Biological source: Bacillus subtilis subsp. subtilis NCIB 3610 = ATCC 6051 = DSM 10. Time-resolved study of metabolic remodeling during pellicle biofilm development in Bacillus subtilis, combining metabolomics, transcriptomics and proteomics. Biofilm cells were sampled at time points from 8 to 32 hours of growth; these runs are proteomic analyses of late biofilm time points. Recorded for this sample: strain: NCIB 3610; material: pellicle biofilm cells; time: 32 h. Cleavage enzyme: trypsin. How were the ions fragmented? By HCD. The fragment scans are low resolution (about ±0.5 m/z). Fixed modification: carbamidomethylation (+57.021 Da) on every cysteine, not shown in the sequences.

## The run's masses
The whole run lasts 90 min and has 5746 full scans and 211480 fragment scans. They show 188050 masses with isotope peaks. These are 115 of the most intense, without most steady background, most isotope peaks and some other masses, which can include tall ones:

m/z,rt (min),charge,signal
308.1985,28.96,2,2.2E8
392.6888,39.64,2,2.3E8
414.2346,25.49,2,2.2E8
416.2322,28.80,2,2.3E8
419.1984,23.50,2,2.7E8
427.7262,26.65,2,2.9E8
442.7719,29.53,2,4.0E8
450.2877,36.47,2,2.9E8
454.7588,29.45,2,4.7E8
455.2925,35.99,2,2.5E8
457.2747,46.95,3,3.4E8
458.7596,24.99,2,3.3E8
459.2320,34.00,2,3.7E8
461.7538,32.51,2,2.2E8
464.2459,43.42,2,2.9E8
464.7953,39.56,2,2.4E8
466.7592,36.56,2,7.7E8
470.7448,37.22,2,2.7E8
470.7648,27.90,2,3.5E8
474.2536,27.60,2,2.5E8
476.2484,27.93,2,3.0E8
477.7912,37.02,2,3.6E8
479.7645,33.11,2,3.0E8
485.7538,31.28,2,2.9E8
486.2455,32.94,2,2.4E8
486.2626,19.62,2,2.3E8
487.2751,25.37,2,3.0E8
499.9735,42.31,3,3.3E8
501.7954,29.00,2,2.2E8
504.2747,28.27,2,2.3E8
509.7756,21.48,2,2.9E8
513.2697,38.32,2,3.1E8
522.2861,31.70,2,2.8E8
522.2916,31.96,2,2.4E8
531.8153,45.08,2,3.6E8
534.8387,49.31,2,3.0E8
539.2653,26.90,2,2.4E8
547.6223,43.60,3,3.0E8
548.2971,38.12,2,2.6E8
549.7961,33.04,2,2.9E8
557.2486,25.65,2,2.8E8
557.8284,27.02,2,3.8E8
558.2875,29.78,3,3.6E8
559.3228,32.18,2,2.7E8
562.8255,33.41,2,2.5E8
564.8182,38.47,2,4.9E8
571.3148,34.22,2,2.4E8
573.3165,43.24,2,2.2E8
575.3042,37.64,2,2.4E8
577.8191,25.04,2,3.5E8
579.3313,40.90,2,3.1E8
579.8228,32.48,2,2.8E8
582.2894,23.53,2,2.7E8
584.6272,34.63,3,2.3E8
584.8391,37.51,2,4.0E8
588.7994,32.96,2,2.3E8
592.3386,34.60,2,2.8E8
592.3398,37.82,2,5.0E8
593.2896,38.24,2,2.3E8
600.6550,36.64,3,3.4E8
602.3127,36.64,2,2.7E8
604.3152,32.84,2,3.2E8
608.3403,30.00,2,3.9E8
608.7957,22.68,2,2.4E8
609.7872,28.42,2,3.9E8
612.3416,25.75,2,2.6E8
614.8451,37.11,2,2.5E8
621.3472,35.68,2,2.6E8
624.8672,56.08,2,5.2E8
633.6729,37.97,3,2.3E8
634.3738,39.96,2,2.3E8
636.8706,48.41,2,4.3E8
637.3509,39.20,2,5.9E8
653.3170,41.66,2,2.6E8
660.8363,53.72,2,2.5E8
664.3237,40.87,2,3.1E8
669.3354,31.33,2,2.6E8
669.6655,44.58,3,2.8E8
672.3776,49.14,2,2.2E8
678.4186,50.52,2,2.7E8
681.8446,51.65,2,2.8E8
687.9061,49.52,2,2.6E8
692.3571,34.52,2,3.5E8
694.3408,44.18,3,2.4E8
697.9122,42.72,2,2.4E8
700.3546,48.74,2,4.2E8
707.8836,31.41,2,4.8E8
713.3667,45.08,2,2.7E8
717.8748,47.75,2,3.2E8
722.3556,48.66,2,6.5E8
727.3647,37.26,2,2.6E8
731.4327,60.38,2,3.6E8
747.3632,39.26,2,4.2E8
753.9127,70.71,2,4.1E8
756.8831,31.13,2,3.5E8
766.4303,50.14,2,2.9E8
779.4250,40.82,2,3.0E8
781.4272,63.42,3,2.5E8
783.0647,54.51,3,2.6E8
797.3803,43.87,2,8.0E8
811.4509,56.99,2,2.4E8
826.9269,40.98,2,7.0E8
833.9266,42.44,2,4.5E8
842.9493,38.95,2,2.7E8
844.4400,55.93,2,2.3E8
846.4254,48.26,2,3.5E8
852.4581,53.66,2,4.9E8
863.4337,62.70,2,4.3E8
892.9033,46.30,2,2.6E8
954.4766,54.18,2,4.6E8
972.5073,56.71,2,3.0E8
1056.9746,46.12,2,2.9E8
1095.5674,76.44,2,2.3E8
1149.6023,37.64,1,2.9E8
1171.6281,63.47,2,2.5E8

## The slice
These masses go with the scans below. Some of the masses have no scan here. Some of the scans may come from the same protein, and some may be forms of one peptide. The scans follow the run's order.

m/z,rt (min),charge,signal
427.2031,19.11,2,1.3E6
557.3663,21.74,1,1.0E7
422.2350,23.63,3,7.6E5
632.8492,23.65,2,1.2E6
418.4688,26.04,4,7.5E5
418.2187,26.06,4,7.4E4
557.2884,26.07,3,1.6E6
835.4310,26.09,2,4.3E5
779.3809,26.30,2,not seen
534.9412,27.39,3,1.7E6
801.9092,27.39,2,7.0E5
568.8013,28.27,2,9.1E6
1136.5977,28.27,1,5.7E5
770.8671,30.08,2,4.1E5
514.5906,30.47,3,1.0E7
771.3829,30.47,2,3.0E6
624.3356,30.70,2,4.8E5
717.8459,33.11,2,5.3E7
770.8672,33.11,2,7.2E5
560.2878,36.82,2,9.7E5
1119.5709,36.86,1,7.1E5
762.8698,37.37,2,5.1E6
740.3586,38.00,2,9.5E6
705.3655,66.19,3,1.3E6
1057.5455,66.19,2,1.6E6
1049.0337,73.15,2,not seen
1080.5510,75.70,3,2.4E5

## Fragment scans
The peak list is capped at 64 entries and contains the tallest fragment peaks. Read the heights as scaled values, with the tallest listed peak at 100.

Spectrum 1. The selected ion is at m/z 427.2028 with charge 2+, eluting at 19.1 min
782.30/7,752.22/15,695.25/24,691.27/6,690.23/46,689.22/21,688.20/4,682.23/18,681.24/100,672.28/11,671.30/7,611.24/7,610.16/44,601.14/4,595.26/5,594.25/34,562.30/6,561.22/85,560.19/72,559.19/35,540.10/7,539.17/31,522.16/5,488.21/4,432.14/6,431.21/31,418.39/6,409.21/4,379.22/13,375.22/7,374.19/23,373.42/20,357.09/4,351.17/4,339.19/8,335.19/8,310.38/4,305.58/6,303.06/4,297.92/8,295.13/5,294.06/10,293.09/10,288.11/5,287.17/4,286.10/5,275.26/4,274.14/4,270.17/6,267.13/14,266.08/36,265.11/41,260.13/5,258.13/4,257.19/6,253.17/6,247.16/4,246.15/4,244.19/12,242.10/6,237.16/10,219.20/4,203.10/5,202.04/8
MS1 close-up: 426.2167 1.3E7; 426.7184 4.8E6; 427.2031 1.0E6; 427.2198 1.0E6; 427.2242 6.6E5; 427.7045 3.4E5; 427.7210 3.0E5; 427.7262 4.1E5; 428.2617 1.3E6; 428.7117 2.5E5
Peak labels: {"y3": 379.22, "y4": 539.17, "y5": 610.16, "y6": 681.24, "y7": 752.22, "b3": 244.19, "y4-NH3": 522.16, "y4 iso1": 540.10, "y5 iso1": 611.24, "y6 iso1": 682.23}
Best candidate: TAAACGFR
Conf.: more likely than not
Source protein: Sporulation-specific transcriptional regulator GerR (gerR, O34549), if the peptide is right

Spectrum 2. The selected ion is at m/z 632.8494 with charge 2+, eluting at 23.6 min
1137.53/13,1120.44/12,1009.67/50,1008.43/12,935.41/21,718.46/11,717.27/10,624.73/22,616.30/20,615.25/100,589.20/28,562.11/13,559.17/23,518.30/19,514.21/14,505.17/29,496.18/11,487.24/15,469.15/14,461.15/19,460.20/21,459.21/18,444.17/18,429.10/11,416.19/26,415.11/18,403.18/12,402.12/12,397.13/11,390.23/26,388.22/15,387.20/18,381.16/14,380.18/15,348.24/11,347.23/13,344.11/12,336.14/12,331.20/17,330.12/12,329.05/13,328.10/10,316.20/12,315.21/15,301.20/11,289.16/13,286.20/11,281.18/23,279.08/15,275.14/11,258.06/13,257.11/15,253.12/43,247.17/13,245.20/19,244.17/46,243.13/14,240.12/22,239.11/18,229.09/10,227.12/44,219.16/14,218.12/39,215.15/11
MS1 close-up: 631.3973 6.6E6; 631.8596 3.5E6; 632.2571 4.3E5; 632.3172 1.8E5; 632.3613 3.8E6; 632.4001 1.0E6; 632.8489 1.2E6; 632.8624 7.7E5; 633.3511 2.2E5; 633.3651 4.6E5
Peak labels: {"y2": 218.12, "y3": 331.20, "y4": 460.20, "y7": 717.27, "y9": 1008.43, "b2": 257.11, "b2-H2O": 239.11, "b2-NH3": 240.12, "b3-H2O": 402.12, "b3-NH3": 403.18, "a2": 229.09}
Best candidate: KQYQSGIELAK
Conf.: almost certain
Source protein: Sporulation-specific transcriptional regulator GerR (gerR, O34549)

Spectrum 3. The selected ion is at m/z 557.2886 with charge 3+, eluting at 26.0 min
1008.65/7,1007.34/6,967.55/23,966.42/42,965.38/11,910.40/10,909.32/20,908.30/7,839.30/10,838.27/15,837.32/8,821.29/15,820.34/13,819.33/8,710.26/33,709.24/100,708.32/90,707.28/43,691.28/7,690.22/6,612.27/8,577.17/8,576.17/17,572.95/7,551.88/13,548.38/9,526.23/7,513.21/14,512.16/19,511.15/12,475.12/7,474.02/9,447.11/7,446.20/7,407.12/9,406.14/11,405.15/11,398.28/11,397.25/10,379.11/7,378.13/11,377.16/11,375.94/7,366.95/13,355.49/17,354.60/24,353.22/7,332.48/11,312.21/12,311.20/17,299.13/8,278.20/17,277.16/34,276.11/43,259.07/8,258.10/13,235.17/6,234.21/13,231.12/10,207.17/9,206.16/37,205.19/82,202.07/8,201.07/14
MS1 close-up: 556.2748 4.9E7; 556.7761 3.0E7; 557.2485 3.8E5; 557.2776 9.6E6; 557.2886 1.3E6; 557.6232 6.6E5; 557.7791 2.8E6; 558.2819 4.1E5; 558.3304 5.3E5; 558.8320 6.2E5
Peak labels: {"y5": 576.17, "y6": 707.28, "y7": 821.29, "y9": 1007.34, "y10(2+)": 572.95, "b5": 526.23, "b6(2+)": 332.48, "b7(2+)": 375.94, "y6-NH3": 690.22, "b3-NH3": 353.22, "y5 iso1": 577.17}
Best candidate: KQIGVHSVNMPNSMK
Conf.: almost certain
Source protein: Sporulation-specific transcriptional regulator GerR (gerR, O34549)

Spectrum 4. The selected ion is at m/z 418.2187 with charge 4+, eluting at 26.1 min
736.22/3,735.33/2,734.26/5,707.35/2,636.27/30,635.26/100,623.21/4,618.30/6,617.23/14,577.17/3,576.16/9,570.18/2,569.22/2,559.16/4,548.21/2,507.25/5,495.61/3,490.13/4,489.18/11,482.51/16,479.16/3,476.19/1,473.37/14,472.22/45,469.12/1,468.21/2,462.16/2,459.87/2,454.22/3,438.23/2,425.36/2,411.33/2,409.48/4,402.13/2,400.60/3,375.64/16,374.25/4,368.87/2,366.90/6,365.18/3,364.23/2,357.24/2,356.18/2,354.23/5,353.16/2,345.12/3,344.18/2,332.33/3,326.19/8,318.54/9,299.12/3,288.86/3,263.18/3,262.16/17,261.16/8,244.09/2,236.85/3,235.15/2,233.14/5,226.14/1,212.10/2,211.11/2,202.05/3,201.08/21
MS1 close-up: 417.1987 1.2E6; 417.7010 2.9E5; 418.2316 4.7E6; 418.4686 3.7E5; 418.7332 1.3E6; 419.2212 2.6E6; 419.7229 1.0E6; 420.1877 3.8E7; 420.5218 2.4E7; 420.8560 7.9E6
Peak labels: {"y3": 365.18, "y4": 479.16, "y5": 576.16, "y13(3+)": 472.22, "b7(2+)": 375.64, "b8(2+)": 425.36, "b9(2+)": 482.51, "y2-NH3": 261.16, "y5 iso1": 577.17}
Best candidate: KQIGVHSVNMPNSMK
Conf.: almost certain
Source protein: Sporulation-specific transcriptional regulator GerR (gerR, O34549)

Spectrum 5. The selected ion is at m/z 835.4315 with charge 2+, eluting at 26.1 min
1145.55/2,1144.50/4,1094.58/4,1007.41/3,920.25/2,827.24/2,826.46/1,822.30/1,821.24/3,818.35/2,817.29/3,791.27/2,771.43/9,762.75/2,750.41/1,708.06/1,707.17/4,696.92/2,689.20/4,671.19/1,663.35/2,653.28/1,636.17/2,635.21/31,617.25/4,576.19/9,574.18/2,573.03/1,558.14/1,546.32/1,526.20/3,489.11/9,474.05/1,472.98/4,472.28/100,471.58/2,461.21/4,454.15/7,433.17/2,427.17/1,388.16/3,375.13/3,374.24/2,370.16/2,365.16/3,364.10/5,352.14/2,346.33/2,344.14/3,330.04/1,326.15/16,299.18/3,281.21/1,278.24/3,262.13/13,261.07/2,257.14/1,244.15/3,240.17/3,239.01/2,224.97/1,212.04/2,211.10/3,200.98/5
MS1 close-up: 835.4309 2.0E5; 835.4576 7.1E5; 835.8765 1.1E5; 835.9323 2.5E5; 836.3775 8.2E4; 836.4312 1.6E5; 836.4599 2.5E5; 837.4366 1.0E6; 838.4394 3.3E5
The same neutral mass as scan 3, in a different charge state and at about the same time. Shared peaks include scan 3's b5, y5, y6, y7 and y9.
Peak labels: {"y2": 278.24, "y5": 576.19, "y6": 707.17, "y7": 821.24, "y9": 1007.41, "y10": 1144.50, "y14(2+)": 771.43, "b3": 370.16, "b5": 526.20, "b6": 663.35, "b10": 1094.58, "y2-NH3": 261.07, "y6-H2O": 689.20, "b2-NH3": 240.17, "a6": 635.21, "y6 iso1": 708.06, "y7 iso1": 822.30, "y10 iso1": 1145.55}
Best candidate: KQIGVHSVNMPNSMK
Conf.: almost certain
Source protein: Sporulation-specific transcriptional regulator GerR (gerR, O34549)

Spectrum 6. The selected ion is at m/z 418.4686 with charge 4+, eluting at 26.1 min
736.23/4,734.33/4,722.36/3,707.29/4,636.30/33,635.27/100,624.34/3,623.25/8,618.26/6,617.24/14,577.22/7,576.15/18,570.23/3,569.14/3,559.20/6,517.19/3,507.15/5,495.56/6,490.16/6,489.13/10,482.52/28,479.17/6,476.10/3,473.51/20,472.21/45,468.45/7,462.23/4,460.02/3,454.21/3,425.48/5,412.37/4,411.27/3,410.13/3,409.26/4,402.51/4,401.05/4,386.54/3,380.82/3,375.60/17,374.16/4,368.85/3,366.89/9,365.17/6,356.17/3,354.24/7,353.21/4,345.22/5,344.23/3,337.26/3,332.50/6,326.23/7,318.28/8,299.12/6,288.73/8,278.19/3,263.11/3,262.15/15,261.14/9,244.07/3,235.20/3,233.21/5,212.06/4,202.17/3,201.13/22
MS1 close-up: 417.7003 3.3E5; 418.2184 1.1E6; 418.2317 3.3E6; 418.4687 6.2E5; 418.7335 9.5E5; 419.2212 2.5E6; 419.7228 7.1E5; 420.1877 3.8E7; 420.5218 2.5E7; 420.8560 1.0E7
Peak labels: {"y2": 278.19, "y3": 365.17, "y4": 479.17, "y5": 576.15, "y13(3+)": 472.21, "b7(2+)": 375.60, "b9(2+)": 482.52, "y2-NH3": 261.14, "b7-H2O(2+)": 366.89, "b9-H2O(2+)": 473.51, "y5 iso1": 577.22}
Best candidate: KQIGVHSVNMPNSMK isolated at M+1
Conf.: almost certain
Source protein: Sporulation-specific transcriptional regulator GerR (gerR, O34549)

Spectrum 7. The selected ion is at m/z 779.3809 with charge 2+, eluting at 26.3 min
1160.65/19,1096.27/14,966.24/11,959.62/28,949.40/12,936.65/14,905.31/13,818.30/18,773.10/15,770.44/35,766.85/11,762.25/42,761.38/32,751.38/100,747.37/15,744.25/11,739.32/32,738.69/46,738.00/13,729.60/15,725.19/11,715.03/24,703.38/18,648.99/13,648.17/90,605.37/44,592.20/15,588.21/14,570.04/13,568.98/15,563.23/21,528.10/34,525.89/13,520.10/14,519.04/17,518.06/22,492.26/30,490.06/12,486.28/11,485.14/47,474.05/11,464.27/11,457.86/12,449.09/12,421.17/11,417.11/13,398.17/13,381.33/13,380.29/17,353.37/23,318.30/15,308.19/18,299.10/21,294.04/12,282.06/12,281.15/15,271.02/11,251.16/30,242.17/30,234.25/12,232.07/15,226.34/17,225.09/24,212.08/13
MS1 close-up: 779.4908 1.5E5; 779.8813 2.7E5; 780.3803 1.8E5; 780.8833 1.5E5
Peak labels: {"y2": 294.04, "y5": 592.20, "b2": 242.17, "b3": 299.10, "b4": 398.17, "b2-NH3": 225.09, "b3-H2O": 281.15, "b4-H2O": 380.29, "b6-NH3": 605.37, "b7-H2O": 703.38, "b9-NH3": 949.40, "y10 or b11-NH3": 1160.65, "parent-H2O(2+)": 770.44}
Best candidate: QIGVHSVNMPNSM[+15.9949]K
Conf.: almost certain
Source protein: Sporulation-specific transcriptional regulator GerR (gerR, O34549)

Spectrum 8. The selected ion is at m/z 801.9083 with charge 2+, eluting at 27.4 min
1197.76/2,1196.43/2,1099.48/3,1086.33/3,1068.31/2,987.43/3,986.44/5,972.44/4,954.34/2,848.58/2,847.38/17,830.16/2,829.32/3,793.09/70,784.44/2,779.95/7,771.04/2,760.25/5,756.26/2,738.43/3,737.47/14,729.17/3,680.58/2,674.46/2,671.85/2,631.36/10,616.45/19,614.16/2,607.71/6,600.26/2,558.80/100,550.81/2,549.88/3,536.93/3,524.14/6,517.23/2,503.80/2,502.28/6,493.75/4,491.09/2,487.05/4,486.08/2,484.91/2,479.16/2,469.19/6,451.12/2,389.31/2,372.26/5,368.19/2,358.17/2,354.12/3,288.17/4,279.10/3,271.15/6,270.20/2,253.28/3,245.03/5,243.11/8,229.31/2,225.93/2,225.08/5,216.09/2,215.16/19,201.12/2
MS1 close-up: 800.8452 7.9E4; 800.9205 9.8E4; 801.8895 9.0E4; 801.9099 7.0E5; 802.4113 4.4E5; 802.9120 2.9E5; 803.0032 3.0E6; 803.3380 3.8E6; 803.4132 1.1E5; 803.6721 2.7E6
Peak labels: {"y2": 288.17, "y4": 517.23, "y5": 631.36, "y7": 847.38, "y8(2+)": 502.28, "y9(2+)": 558.80, "y10(2+)": 616.45, "y12(2+)": 737.47, "b2": 243.11, "b5": 600.26, "b6": 756.26, "b8": 972.44, "y2-H2O": 270.20, "y2-NH3": 271.15, "y7-H2O": 829.32, "y8-NH3": 986.44, "y9-NH3": 1099.48, "b2-H2O": 225.08, "b3-H2O": 354.12, "b4-H2O": 469.19, "b8-H2O": 954.34, "a2": 215.16, "parent-H2O(2+)": 793.09, "y7-H2O iso1": 830.16, "y7 iso1": 848.58, "y8-NH3 iso1": 987.43}
Best candidate: ELEDLRSENQTLR
Conf.: almost certain
Source protein: Sporulation-specific transcriptional regulator GerR (gerR, O34549)

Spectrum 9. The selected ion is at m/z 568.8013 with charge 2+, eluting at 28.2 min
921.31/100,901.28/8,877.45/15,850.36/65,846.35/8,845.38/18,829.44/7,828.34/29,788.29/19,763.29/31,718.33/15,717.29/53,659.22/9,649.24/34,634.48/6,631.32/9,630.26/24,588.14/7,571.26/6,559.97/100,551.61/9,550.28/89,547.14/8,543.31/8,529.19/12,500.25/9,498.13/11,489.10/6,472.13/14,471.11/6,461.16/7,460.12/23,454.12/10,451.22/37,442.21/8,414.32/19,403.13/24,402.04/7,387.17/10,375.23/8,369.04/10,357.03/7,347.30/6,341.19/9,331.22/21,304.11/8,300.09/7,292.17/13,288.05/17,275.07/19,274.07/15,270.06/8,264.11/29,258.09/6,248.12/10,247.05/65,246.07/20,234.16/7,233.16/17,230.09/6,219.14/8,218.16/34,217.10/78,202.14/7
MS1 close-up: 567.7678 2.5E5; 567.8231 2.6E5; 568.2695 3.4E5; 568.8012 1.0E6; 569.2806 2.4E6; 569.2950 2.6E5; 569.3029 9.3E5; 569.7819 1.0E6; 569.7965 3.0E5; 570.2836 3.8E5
Relative to scan 2, this peptide measures about 128.10 Da lighter. The peaks in common include scan 2's y3, y4 and y7.
Peak labels: {"y3": 331.22, "y4": 460.12, "y6": 630.26, "y7": 717.29, "y8": 845.38, "b2": 292.17, "y4-H2O": 442.21, "y8-NH3": 828.34, "b2-H2O": 274.07, "b2-NH3": 275.07, "b3-H2O": 402.04, "b3-NH3": 403.13, "b4-H2O": 489.10, "b5-NH3": 547.14, "b6-H2O": 659.22, "b7-H2O": 788.29, "b8-H2O": 901.28, "a2": 264.11, "parent-H2O(2+)": 559.97, "y4 iso1": 461.16, "y6 iso1": 631.32, "y7 iso1": 718.33, "y8-NH3 iso1": 829.44, "y8 iso1": 846.35}
Best candidate: QYQSGIELAK
Conf.: almost certain
Source protein: Sporulation-specific transcriptional regulator GerR (gerR, O34549)

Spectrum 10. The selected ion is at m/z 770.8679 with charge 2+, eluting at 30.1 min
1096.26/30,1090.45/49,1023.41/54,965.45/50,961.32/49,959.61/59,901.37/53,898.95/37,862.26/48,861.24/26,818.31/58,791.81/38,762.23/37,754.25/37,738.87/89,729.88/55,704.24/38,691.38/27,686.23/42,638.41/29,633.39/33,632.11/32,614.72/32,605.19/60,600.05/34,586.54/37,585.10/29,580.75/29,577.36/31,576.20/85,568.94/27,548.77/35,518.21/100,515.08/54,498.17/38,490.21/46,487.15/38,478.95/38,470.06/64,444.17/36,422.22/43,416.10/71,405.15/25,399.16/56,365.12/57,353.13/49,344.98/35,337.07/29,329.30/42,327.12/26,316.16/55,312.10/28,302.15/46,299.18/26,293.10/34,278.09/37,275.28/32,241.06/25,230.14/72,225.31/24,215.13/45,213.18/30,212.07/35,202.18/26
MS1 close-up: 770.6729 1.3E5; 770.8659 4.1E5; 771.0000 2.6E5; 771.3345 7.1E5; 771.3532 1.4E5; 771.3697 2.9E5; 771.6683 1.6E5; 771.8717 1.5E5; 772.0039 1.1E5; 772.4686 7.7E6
Relative to scan 5, this peptide measures about 129.13 Da lighter. The peaks in common include scan 5's y2 and y5. Moved by the same mass: that scan's b10 to 965.45 (b9 here).
Peak labels: {"y2": 278.09, "y3": 365.12, "y5": 576.20, "y9": 1023.41, "y10(2+)": 580.75, "b5": 518.21, "b6": 605.19, "b7": 704.24, "b8": 818.31, "b9": 965.45, "y5 iso1": 577.36}
Best candidate: [-17.0265]-QIGVHSVNM[+15.9949]PNSMK
Conf.: almost certain
Source protein: Sporulation-specific transcriptional regulator GerR (gerR, O34549)

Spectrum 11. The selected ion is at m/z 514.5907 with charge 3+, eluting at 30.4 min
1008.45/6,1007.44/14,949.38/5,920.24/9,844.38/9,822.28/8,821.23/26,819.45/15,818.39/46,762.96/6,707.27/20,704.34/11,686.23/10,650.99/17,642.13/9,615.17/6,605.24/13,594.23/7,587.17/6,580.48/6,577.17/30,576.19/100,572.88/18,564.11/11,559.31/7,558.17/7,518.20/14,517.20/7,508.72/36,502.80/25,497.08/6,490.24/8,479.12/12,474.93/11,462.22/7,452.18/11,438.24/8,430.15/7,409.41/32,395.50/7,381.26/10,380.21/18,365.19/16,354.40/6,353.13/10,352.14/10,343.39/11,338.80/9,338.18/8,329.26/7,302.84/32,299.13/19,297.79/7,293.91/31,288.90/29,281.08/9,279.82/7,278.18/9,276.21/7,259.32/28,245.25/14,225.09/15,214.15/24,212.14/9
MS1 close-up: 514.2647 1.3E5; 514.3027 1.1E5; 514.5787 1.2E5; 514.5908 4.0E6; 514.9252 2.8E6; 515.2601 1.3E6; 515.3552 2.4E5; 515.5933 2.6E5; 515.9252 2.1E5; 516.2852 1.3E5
Compared with scan 7, this peptide measures about 16.00 Da lighter. Recurring here: scan 7's b3. Moved by the same mass: that scan's y2 to 278.18, y5 to 576.19.
Peak labels: {"y2": 278.18, "y3": 365.19, "y4": 479.12, "y5": 576.19, "y5(2+)": 288.90, "y6": 707.27, "y7": 821.23, "y8": 920.24, "y9": 1007.44, "y10(2+)": 572.88, "y12(2+)": 650.99, "b3": 299.13, "y4-NH3": 462.22, "y5-H2O": 558.17, "b2-NH3": 225.09, "b3-H2O": 281.08, "b4-H2O": 380.21, "b5-H2O": 517.20, "b5-NH3": 518.20, "b6-NH3": 605.24, "b7-NH3": 704.34, "b7-H2O(2+)": 352.14, "b9-NH3": 949.38, "b9-H2O(2+)": 474.93, "a2": 214.15, "b8-H2O(2+) or y11-H2O(3+)": 409.41, "parent-H2O(3+)": 508.72, "y5 iso1": 577.17, "y7 iso1": 822.28, "y9 iso1": 1008.45}
Best candidate: QIGVHSVNMPNSMK
Conf.: almost certain
Source protein: Sporulation-specific transcriptional regulator GerR (gerR, O34549)

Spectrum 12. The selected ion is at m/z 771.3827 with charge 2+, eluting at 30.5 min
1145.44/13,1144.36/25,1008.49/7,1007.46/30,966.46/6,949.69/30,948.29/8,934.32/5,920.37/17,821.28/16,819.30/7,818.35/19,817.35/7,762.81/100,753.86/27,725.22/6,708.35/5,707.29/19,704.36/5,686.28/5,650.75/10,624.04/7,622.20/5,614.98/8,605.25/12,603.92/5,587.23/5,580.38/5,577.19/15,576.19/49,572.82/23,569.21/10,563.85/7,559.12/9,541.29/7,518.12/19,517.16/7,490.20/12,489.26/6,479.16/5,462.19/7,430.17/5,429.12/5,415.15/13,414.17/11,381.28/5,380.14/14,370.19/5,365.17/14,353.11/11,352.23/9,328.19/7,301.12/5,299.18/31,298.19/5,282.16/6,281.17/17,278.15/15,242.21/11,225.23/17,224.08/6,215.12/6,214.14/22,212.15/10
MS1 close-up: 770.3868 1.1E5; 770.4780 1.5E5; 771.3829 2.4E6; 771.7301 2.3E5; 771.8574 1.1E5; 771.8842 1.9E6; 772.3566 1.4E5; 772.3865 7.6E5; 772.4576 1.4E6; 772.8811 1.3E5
The same neutral mass as scan 11, in a different charge state and at about the same time. The peaks in common include that scan's y4, y5, y6, y7, y8, y9, y10(2+) and y12(2+).
Peak labels: {"y2": 278.15, "y3": 365.17, "y4": 479.16, "y5": 576.19, "y6": 707.29, "y7": 821.28, "y8": 920.37, "y9": 1007.46, "y10": 1144.36, "y10(2+)": 572.82, "y12(2+)": 650.75, "b2": 242.21, "b3": 299.18, "b9": 966.46, "y4-NH3": 462.19, "b2-H2O": 224.08, "b2-NH3": 225.23, "b3-H2O": 281.17, "b4-H2O": 380.14, "b5-H2O": 517.16, "b5-NH3": 518.12, "b6-NH3": 605.25, "b7-NH3": 704.36, "b8-H2O": 817.35, "b8-NH3": 818.35, "a2": 214.14, "a4": 370.19, "parent-H2O(2+)": 762.81, "y5 iso1": 577.19, "y6 iso1": 708.35, "b8-NH3 iso1": 819.30, "y9 iso1": 1008.49, "y10 iso1": 1145.44}
Best candidate: QIGVHSVNMPNSMK
Conf.: almost certain
Source protein: Sporulation-specific transcriptional regulator GerR (gerR, O34549)

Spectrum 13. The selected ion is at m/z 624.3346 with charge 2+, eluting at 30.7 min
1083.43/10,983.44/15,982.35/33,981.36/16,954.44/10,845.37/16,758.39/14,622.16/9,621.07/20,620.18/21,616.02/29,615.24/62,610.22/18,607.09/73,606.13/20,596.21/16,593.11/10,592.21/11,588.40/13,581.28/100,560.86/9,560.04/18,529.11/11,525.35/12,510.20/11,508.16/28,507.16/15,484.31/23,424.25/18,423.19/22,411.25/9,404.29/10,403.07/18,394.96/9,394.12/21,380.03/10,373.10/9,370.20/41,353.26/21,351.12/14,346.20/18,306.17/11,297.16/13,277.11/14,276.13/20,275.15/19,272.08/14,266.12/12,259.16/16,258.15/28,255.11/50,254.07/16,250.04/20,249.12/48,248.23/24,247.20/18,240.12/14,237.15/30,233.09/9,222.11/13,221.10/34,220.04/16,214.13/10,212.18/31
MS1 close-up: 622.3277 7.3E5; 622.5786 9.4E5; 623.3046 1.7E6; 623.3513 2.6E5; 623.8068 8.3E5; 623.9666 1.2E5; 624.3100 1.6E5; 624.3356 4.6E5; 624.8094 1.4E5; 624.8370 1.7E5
Peak labels: {"y3": 346.20, "y5": 588.40, "y7": 758.39, "y7(2+)": 380.03, "y8": 845.37, "b3": 403.07, "b5-H2O": 529.11, "a2": 247.20, "b2-NH3 or y2-NH3": 258.15, "b2 or y2": 275.15, "parent-H2O(2+)": 615.24}
Best candidate: [-17.0265]-QYQSGIELAKK
Conf.: almost certain
Source protein: Sporulation-specific transcriptional regulator GerR (gerR, O34549)

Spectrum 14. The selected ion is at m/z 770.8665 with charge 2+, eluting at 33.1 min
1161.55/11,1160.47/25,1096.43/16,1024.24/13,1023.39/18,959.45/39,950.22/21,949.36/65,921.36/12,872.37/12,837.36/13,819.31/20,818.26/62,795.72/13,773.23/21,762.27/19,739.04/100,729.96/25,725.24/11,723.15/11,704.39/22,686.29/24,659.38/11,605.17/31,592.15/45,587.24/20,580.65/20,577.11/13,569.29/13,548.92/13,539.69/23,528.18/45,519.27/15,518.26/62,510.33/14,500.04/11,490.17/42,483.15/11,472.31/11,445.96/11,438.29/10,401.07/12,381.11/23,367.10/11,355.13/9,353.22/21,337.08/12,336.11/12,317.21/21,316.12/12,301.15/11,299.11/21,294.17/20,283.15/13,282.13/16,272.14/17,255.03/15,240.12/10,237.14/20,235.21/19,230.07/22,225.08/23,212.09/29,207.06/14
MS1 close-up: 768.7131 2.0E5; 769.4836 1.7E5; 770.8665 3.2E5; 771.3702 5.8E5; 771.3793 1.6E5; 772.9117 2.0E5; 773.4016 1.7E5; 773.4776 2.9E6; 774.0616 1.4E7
The same precursor as scan 10, but 3 min later. A modification may sit on another residue here, which would move the fragments between the two sites. Shared peaks include scan 10's b5, b6, b7, b8 and y9.
Peak labels: {"y2": 294.17, "y5": 592.15, "y6": 723.15, "y7": 837.36, "y9": 1023.39, "b2": 225.08, "b3": 282.13, "b5": 518.26, "b6": 605.17, "b7": 704.39, "b8": 818.26, "b9": 949.36, "b2-H2O": 207.06, "b6-H2O": 587.24, "b7-H2O": 686.29, "a5": 490.17, "a9": 921.36, "y3 or b4": 381.11, "y10(2+) or b11(2+)": 580.65, "y10 or b11": 1160.47, "b5 iso1": 519.27, "b9 iso1": 950.22, "y9 iso1": 1024.24}
Best candidate: [-17.0265]-QIGVHSVNMPNSM[+15.9949]K
Conf.: almost certain
Source protein: Sporulation-specific transcriptional regulator GerR (gerR, O34549)

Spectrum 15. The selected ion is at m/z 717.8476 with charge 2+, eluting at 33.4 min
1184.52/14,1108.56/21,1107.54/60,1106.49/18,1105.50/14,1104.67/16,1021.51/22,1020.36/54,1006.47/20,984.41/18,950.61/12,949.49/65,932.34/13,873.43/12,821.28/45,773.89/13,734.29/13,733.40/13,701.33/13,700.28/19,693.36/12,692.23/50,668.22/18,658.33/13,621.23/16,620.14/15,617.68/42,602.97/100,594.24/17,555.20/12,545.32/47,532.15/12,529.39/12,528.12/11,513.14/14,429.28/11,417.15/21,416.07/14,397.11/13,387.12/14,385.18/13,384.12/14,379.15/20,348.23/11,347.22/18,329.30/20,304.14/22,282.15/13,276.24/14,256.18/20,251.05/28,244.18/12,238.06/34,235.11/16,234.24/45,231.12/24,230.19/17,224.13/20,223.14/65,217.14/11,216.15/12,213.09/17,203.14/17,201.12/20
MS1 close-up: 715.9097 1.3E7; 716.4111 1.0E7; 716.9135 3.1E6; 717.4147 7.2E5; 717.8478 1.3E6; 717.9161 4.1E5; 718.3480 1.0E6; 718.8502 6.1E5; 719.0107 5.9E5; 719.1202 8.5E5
Peak labels: {"y2": 304.14, "y3": 417.15, "y4": 545.32, "y5": 692.23, "y6": 821.28, "y7": 949.49, "y8": 1020.36, "y9": 1107.54, "y10(2+)": 602.97, "b2": 231.12, "b2-H2O": 213.09, "b4-H2O": 397.11, "b8-NH3": 873.43, "a2": 203.14, "a4": 387.12, "y5 iso1": 693.36, "y7 iso1": 950.61, "y8 iso1": 1021.51, "y9 iso1": 1108.56}
Best candidate: ETPSAQEFQLER
Conf.: almost certain
Source protein: Sporulation-specific transcriptional regulator GerR (gerR, O34549)

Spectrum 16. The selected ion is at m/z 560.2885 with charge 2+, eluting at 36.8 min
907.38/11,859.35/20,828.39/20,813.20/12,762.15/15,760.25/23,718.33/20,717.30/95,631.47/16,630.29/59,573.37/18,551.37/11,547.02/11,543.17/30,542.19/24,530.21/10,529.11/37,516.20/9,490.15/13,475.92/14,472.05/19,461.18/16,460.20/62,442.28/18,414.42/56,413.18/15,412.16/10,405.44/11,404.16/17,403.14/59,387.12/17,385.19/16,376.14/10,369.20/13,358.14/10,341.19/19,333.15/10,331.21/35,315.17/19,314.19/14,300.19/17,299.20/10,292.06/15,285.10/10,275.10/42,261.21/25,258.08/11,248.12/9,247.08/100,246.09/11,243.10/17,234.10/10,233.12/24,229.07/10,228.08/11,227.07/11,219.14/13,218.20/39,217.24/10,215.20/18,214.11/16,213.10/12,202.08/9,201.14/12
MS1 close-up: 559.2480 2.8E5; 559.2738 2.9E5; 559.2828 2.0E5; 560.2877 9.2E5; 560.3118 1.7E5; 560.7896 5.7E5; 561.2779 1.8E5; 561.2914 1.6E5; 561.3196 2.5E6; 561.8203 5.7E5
Compared with scan 9, this peptide measures about 17.03 Da lighter. Recurring here: scan 9's y3, y4, y6 and y7. Shifted by that mass: that scan's b2 to 275.10.
Peak labels: {"y2": 218.20, "y3": 331.21, "y4": 460.20, "y5": 573.37, "y6": 630.29, "y7": 717.30, "b2": 275.10, "b3": 403.14, "b4": 490.15, "y2-NH3": 201.14, "y3-NH3": 314.19, "y4-H2O": 442.28, "y8-NH3": 828.39, "b2-NH3": 258.08, "b3-H2O": 385.19, "b5-H2O": 529.11, "a2": 247.08, "parent-H2O(2+)": 551.37, "b3 iso1": 404.16, "y4 iso1": 461.18, "y6 iso1": 631.47, "y7 iso1": 718.33}
Best candidate: [-17.0265]-QYQSGIELAK
Conf.: almost certain
Source protein: Sporulation-specific transcriptional regulator GerR (gerR, O34549)

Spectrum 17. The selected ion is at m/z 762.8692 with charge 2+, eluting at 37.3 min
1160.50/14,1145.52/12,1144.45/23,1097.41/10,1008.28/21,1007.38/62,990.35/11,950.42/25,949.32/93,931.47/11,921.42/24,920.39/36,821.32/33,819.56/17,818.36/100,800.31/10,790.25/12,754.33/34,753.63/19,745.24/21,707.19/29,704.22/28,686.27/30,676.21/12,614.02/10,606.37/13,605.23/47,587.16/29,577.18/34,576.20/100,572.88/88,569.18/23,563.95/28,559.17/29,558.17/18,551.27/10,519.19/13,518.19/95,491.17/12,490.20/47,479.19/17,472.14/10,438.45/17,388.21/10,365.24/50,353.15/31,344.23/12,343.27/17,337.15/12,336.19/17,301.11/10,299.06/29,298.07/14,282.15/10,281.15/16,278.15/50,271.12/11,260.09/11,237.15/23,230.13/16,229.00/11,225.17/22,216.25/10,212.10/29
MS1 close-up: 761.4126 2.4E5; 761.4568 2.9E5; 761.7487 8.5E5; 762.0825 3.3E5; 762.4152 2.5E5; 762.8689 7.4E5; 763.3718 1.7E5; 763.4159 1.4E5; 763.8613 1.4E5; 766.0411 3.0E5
Against scan 14, this peptide measures about 15.99 Da lighter. The peaks in common include scan 14's b2, b5, b6, b7, b8 and b9. Shifted by that mass: that scan's y2 to 278.15, y5 to 576.20, y6 to 707.19, y7 to 821.32, y9 to 1007.38.
Peak labels: {"y2": 278.15, "y3": 365.24, "y4": 479.19, "y5": 576.20, "y6": 707.19, "y7": 821.32, "y8": 920.39, "y9": 1007.38, "y10": 1144.45, "y10(2+)": 572.88, "b2": 225.17, "b5": 518.19, "b6": 605.23, "b7": 704.22, "b8": 818.36, "b9": 949.32, "b11": 1160.50, "y2-H2O": 260.09, "y5-H2O": 558.17, "y5-NH3": 559.17, "y9-NH3": 990.35, "b6-H2O": 587.16, "b7-H2O": 686.27, "b8-H2O": 800.31, "b9-H2O": 931.47, "a5": 490.20, "a4 or b7(2+)": 353.15, "b5 iso1": 519.19, "y5 iso1": 577.18, "b6 iso1": 606.37, "y8 iso1": 921.42, "b9 iso1": 950.42, "y9 iso1": 1008.28, "y10 iso1": 1145.52}
Best candidate: [-17.0265]-QIGVHSVNMPNSMK
Conf.: almost certain
Source protein: Sporulation-specific transcriptional regulator GerR (gerR, O34549)

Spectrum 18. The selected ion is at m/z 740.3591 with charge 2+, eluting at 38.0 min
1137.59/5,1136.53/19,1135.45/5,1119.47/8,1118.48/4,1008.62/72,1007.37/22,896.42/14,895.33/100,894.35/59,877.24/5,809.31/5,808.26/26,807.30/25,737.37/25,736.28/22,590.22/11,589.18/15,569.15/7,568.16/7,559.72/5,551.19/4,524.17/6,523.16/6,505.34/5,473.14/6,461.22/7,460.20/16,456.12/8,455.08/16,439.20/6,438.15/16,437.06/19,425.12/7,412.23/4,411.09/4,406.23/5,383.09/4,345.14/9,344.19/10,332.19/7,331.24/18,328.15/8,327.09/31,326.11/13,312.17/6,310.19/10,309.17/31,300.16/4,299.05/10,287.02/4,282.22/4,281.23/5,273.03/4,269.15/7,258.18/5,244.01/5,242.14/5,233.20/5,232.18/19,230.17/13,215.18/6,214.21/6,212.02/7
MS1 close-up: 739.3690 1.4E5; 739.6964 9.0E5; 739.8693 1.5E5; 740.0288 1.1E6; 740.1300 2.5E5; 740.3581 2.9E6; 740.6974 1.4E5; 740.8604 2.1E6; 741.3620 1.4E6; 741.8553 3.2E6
Peak labels: {"y2": 232.18, "y3": 331.24, "y4": 460.20, "y5": 589.18, "y6": 736.28, "y7": 807.30, "y8": 894.35, "y9": 1007.37, "y10": 1135.45, "b3": 244.01, "b5": 473.14, "y8-NH3": 877.24, "y10-NH3": 1118.48, "b4-H2O": 327.09, "b5-H2O": 455.08, "b6-H2O": 568.16, "y4 iso1": 461.22}
Best candidate: EGGTQLSAFEEVGR
Conf.: almost certain
Source protein: Sporulation-specific transcriptional regulator GerR (gerR, O34549)

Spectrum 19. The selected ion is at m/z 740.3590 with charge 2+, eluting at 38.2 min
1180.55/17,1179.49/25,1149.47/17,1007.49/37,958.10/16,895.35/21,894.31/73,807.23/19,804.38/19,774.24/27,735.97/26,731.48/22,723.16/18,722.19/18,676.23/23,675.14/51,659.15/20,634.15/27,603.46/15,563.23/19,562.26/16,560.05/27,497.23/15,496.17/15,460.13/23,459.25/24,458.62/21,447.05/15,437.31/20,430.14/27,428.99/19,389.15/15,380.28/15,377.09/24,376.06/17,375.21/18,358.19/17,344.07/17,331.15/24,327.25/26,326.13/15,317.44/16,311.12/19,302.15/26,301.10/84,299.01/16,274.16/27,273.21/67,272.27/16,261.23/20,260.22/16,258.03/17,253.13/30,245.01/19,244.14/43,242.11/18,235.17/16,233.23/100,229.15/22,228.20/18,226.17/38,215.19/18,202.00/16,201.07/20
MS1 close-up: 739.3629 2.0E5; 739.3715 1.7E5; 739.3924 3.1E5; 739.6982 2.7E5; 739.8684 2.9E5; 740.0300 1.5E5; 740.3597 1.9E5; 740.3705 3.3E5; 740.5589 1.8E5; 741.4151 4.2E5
The same precursor as scan 18 and at about the same time. Recurring here: scan 18's b3, y3, y4, y7, y8 and y9.
Peak labels: {"y3": 331.15, "y4": 460.13, "y7": 807.23, "y8": 894.31, "y9": 1007.49, "b3": 244.14, "b11": 1149.47, "parent-H2O(2+)": 731.48, "y8 iso1": 895.35}
Best candidate: EGGTQLSAFEEVGR
Conf.: almost certain
Source protein: Sporulation-specific transcriptional regulator GerR (gerR, O34549)

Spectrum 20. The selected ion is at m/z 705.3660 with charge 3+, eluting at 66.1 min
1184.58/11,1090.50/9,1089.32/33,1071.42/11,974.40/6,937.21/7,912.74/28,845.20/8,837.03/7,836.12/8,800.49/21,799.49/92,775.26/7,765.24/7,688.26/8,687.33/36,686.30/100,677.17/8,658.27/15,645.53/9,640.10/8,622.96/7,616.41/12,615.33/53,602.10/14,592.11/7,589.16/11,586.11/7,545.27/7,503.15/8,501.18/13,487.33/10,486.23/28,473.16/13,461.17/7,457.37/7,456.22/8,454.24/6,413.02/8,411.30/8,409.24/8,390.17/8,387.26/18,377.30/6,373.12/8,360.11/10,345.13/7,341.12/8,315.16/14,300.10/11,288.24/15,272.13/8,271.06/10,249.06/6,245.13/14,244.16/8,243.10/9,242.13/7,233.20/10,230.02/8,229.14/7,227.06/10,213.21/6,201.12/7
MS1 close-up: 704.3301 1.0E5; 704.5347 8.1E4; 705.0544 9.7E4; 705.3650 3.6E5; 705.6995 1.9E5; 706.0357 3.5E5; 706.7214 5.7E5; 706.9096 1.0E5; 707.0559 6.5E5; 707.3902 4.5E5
Peak labels: {"y2": 288.24, "y3": 387.26, "y4": 486.23, "y5": 615.33, "y6": 686.30, "y7": 799.49, "y8": 912.74, "b3": 315.16, "b4": 501.18, "b7": 845.20, "b8": 974.40, "b9": 1089.32, "b9(2+)": 545.27, "b11(2+)": 658.27, "y2-NH3": 271.06, "b2-NH3": 227.06, "b9-H2O": 1071.42, "a4": 473.16, "b5 or b10(2+)": 602.10, "y4 iso1": 487.33, "y5 iso1": 616.41, "y6 iso1": 687.33, "y7 iso1": 800.49, "b9 iso1": 1090.50}
Best candidate: QDAWTQDEDLLLAEVVLR
Conf.: almost certain
Source protein: Sporulation-specific transcriptional regulator GerR (gerR, O34549)

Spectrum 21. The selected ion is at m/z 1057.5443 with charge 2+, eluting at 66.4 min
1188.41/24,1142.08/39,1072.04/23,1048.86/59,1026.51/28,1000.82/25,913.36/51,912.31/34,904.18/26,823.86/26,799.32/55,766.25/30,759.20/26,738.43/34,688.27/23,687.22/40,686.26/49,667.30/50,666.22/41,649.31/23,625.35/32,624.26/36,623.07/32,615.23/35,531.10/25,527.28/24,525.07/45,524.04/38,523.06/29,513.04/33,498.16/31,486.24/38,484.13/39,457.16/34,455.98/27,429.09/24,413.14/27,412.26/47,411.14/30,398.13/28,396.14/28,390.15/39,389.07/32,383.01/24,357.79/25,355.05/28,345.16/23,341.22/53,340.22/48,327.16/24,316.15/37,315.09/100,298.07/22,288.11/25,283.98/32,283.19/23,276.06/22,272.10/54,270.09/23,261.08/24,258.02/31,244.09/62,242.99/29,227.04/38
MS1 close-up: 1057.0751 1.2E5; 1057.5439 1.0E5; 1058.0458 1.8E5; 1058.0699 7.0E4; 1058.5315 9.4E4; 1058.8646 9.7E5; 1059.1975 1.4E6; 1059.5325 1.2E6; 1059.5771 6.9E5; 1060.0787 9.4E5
Same neutral mass as scan 20, at another charge and at about the same time. The peaks in common include scan 20's b3, y2, y4, y5, y6, y7 and y8.
Peak labels: {"y2": 288.11, "y4": 486.24, "y5": 615.23, "y6": 686.26, "y7": 799.32, "y8": 912.31, "b2": 244.09, "b3": 315.09, "y2-H2O": 270.09, "b3-NH3": 298.07}
Best candidate: QDAWTQDEDLLLAEVVLR
Conf.: almost certain
Source protein: Sporulation-specific transcriptional regulator GerR (gerR, O34549)

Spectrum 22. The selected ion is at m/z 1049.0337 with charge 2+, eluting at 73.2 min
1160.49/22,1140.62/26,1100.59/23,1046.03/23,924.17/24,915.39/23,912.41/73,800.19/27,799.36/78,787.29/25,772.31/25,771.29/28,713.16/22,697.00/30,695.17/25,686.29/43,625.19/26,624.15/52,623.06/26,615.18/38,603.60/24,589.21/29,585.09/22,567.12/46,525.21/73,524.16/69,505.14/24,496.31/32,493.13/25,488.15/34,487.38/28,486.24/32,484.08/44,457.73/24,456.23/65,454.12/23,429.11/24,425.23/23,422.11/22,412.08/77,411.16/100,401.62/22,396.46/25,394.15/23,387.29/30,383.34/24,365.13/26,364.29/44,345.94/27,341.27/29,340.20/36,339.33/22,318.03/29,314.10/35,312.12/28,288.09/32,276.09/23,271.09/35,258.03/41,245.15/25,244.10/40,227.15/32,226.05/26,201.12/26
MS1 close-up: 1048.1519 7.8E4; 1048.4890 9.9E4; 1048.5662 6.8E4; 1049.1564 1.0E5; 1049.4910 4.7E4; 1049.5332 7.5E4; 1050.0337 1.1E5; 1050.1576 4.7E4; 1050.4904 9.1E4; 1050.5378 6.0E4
Compared with scan 21, this peptide measures about 17.02 Da lighter. Shared peaks include scan 21's y2, y4, y5, y6, y7 and y8.
Peak labels: {"y2": 288.09, "y3": 387.29, "y4": 486.24, "y5": 615.18, "y6": 686.29, "y7": 799.36, "y8": 912.41, "y10": 1140.62, "b4": 484.08, "b5": 585.09, "b6": 713.16, "b5-H2O": 567.12, "b6-H2O": 695.17}
Best candidate: [-17.0265]-QDAWTQDEDLLLAEVVLR
Conf.: almost certain
Source protein: Sporulation-specific transcriptional regulator GerR (gerR, O34549)

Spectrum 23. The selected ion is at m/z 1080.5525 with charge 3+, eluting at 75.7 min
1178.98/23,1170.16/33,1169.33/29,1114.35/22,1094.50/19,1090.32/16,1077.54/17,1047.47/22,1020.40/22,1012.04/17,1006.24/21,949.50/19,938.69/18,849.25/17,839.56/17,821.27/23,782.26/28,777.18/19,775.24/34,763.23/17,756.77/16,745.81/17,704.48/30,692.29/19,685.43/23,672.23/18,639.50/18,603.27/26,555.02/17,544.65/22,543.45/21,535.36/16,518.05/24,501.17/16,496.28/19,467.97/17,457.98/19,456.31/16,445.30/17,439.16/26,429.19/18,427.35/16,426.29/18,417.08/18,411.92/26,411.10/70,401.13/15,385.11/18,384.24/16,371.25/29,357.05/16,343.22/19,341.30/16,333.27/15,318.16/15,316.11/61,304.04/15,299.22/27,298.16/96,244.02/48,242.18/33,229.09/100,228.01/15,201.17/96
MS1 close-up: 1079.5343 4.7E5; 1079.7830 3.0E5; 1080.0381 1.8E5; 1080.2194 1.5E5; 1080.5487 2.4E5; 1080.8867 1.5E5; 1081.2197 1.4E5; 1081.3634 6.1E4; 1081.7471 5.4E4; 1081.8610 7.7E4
Peak labels: {"y2": 304.04, "y3": 417.08, "y5": 692.29, "y6": 821.27, "y7": 949.50, "y8": 1020.40, "y13(2+)": 782.26, "y18(2+)": 1114.35, "b2": 229.09, "b3": 316.11, "b4": 429.19, "b6": 672.23, "b3-H2O": 298.16, "a2": 201.17, "y6(2+) or b4-H2O": 411.10}
Best candidate: DLSIQDVIQFLEQFKETPSAQEFQLER isolated at M+1
Conf.: almost certain
Source protein: Sporulation-specific transcriptional regulator GerR (gerR, O34549)

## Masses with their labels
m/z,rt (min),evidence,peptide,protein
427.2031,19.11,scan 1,TAAACGFR (uncertain),"gerR, if the peptide is right"
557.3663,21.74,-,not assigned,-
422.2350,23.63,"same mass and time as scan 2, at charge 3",KQYQSGIELAK,gerR
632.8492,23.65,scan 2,KQYQSGIELAK,gerR
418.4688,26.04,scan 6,KQIGVHSVNMPNSMK isolated at M+1,gerR
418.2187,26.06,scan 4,KQIGVHSVNMPNSMK,gerR
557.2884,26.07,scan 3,KQIGVHSVNMPNSMK,gerR
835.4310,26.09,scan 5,KQIGVHSVNMPNSMK,gerR
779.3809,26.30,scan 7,QIGVHSVNMPNSM[+15.9949]K,gerR
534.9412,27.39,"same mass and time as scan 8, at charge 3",ELEDLRSENQTLR,gerR
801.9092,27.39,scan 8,ELEDLRSENQTLR,gerR
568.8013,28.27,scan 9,QYQSGIELAK,gerR
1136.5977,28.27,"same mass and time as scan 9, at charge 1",QYQSGIELAK,gerR
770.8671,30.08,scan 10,[-17.0265]-QIGVHSVNM[+15.9949]PNSMK,gerR
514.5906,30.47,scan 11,QIGVHSVNMPNSMK,gerR
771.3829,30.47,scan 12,QIGVHSVNMPNSMK,gerR
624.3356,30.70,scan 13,[-17.0265]-QYQSGIELAKK,gerR
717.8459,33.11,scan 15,ETPSAQEFQLER,gerR
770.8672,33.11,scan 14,[-17.0265]-QIGVHSVNMPNSM[+15.9949]K,gerR
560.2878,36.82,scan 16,[-17.0265]-QYQSGIELAK,gerR
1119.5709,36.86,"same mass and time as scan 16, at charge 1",[-17.0265]-QYQSGIELAK,gerR
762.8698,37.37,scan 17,[-17.0265]-QIGVHSVNMPNSMK,gerR
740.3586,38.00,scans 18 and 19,EGGTQLSAFEEVGR,gerR
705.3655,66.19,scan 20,QDAWTQDEDLLLAEVVLR,gerR
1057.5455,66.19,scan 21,QDAWTQDEDLLLAEVVLR,gerR
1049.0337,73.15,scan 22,[-17.0265]-QDAWTQDEDLLLAEVVLR,gerR
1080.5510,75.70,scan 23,DLSIQDVIQFLEQFKETPSAQEFQLER isolated at M+1,gerR

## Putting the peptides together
- Scans 2, 3, 4, 5, 6, 7, 8, 9, 10, 11, 12, 13, 14, 15, 16, 17, 18, 19, 20, 21, 22 and 23: 10 peptides of Sporulation-specific transcriptional regulator GerR (gerR, O34549). These scans cover residues 6-23, 27-40, 59-70, 77-91, 103-129 and 142-154 of its 193 residues. Scan 1 may belong here too.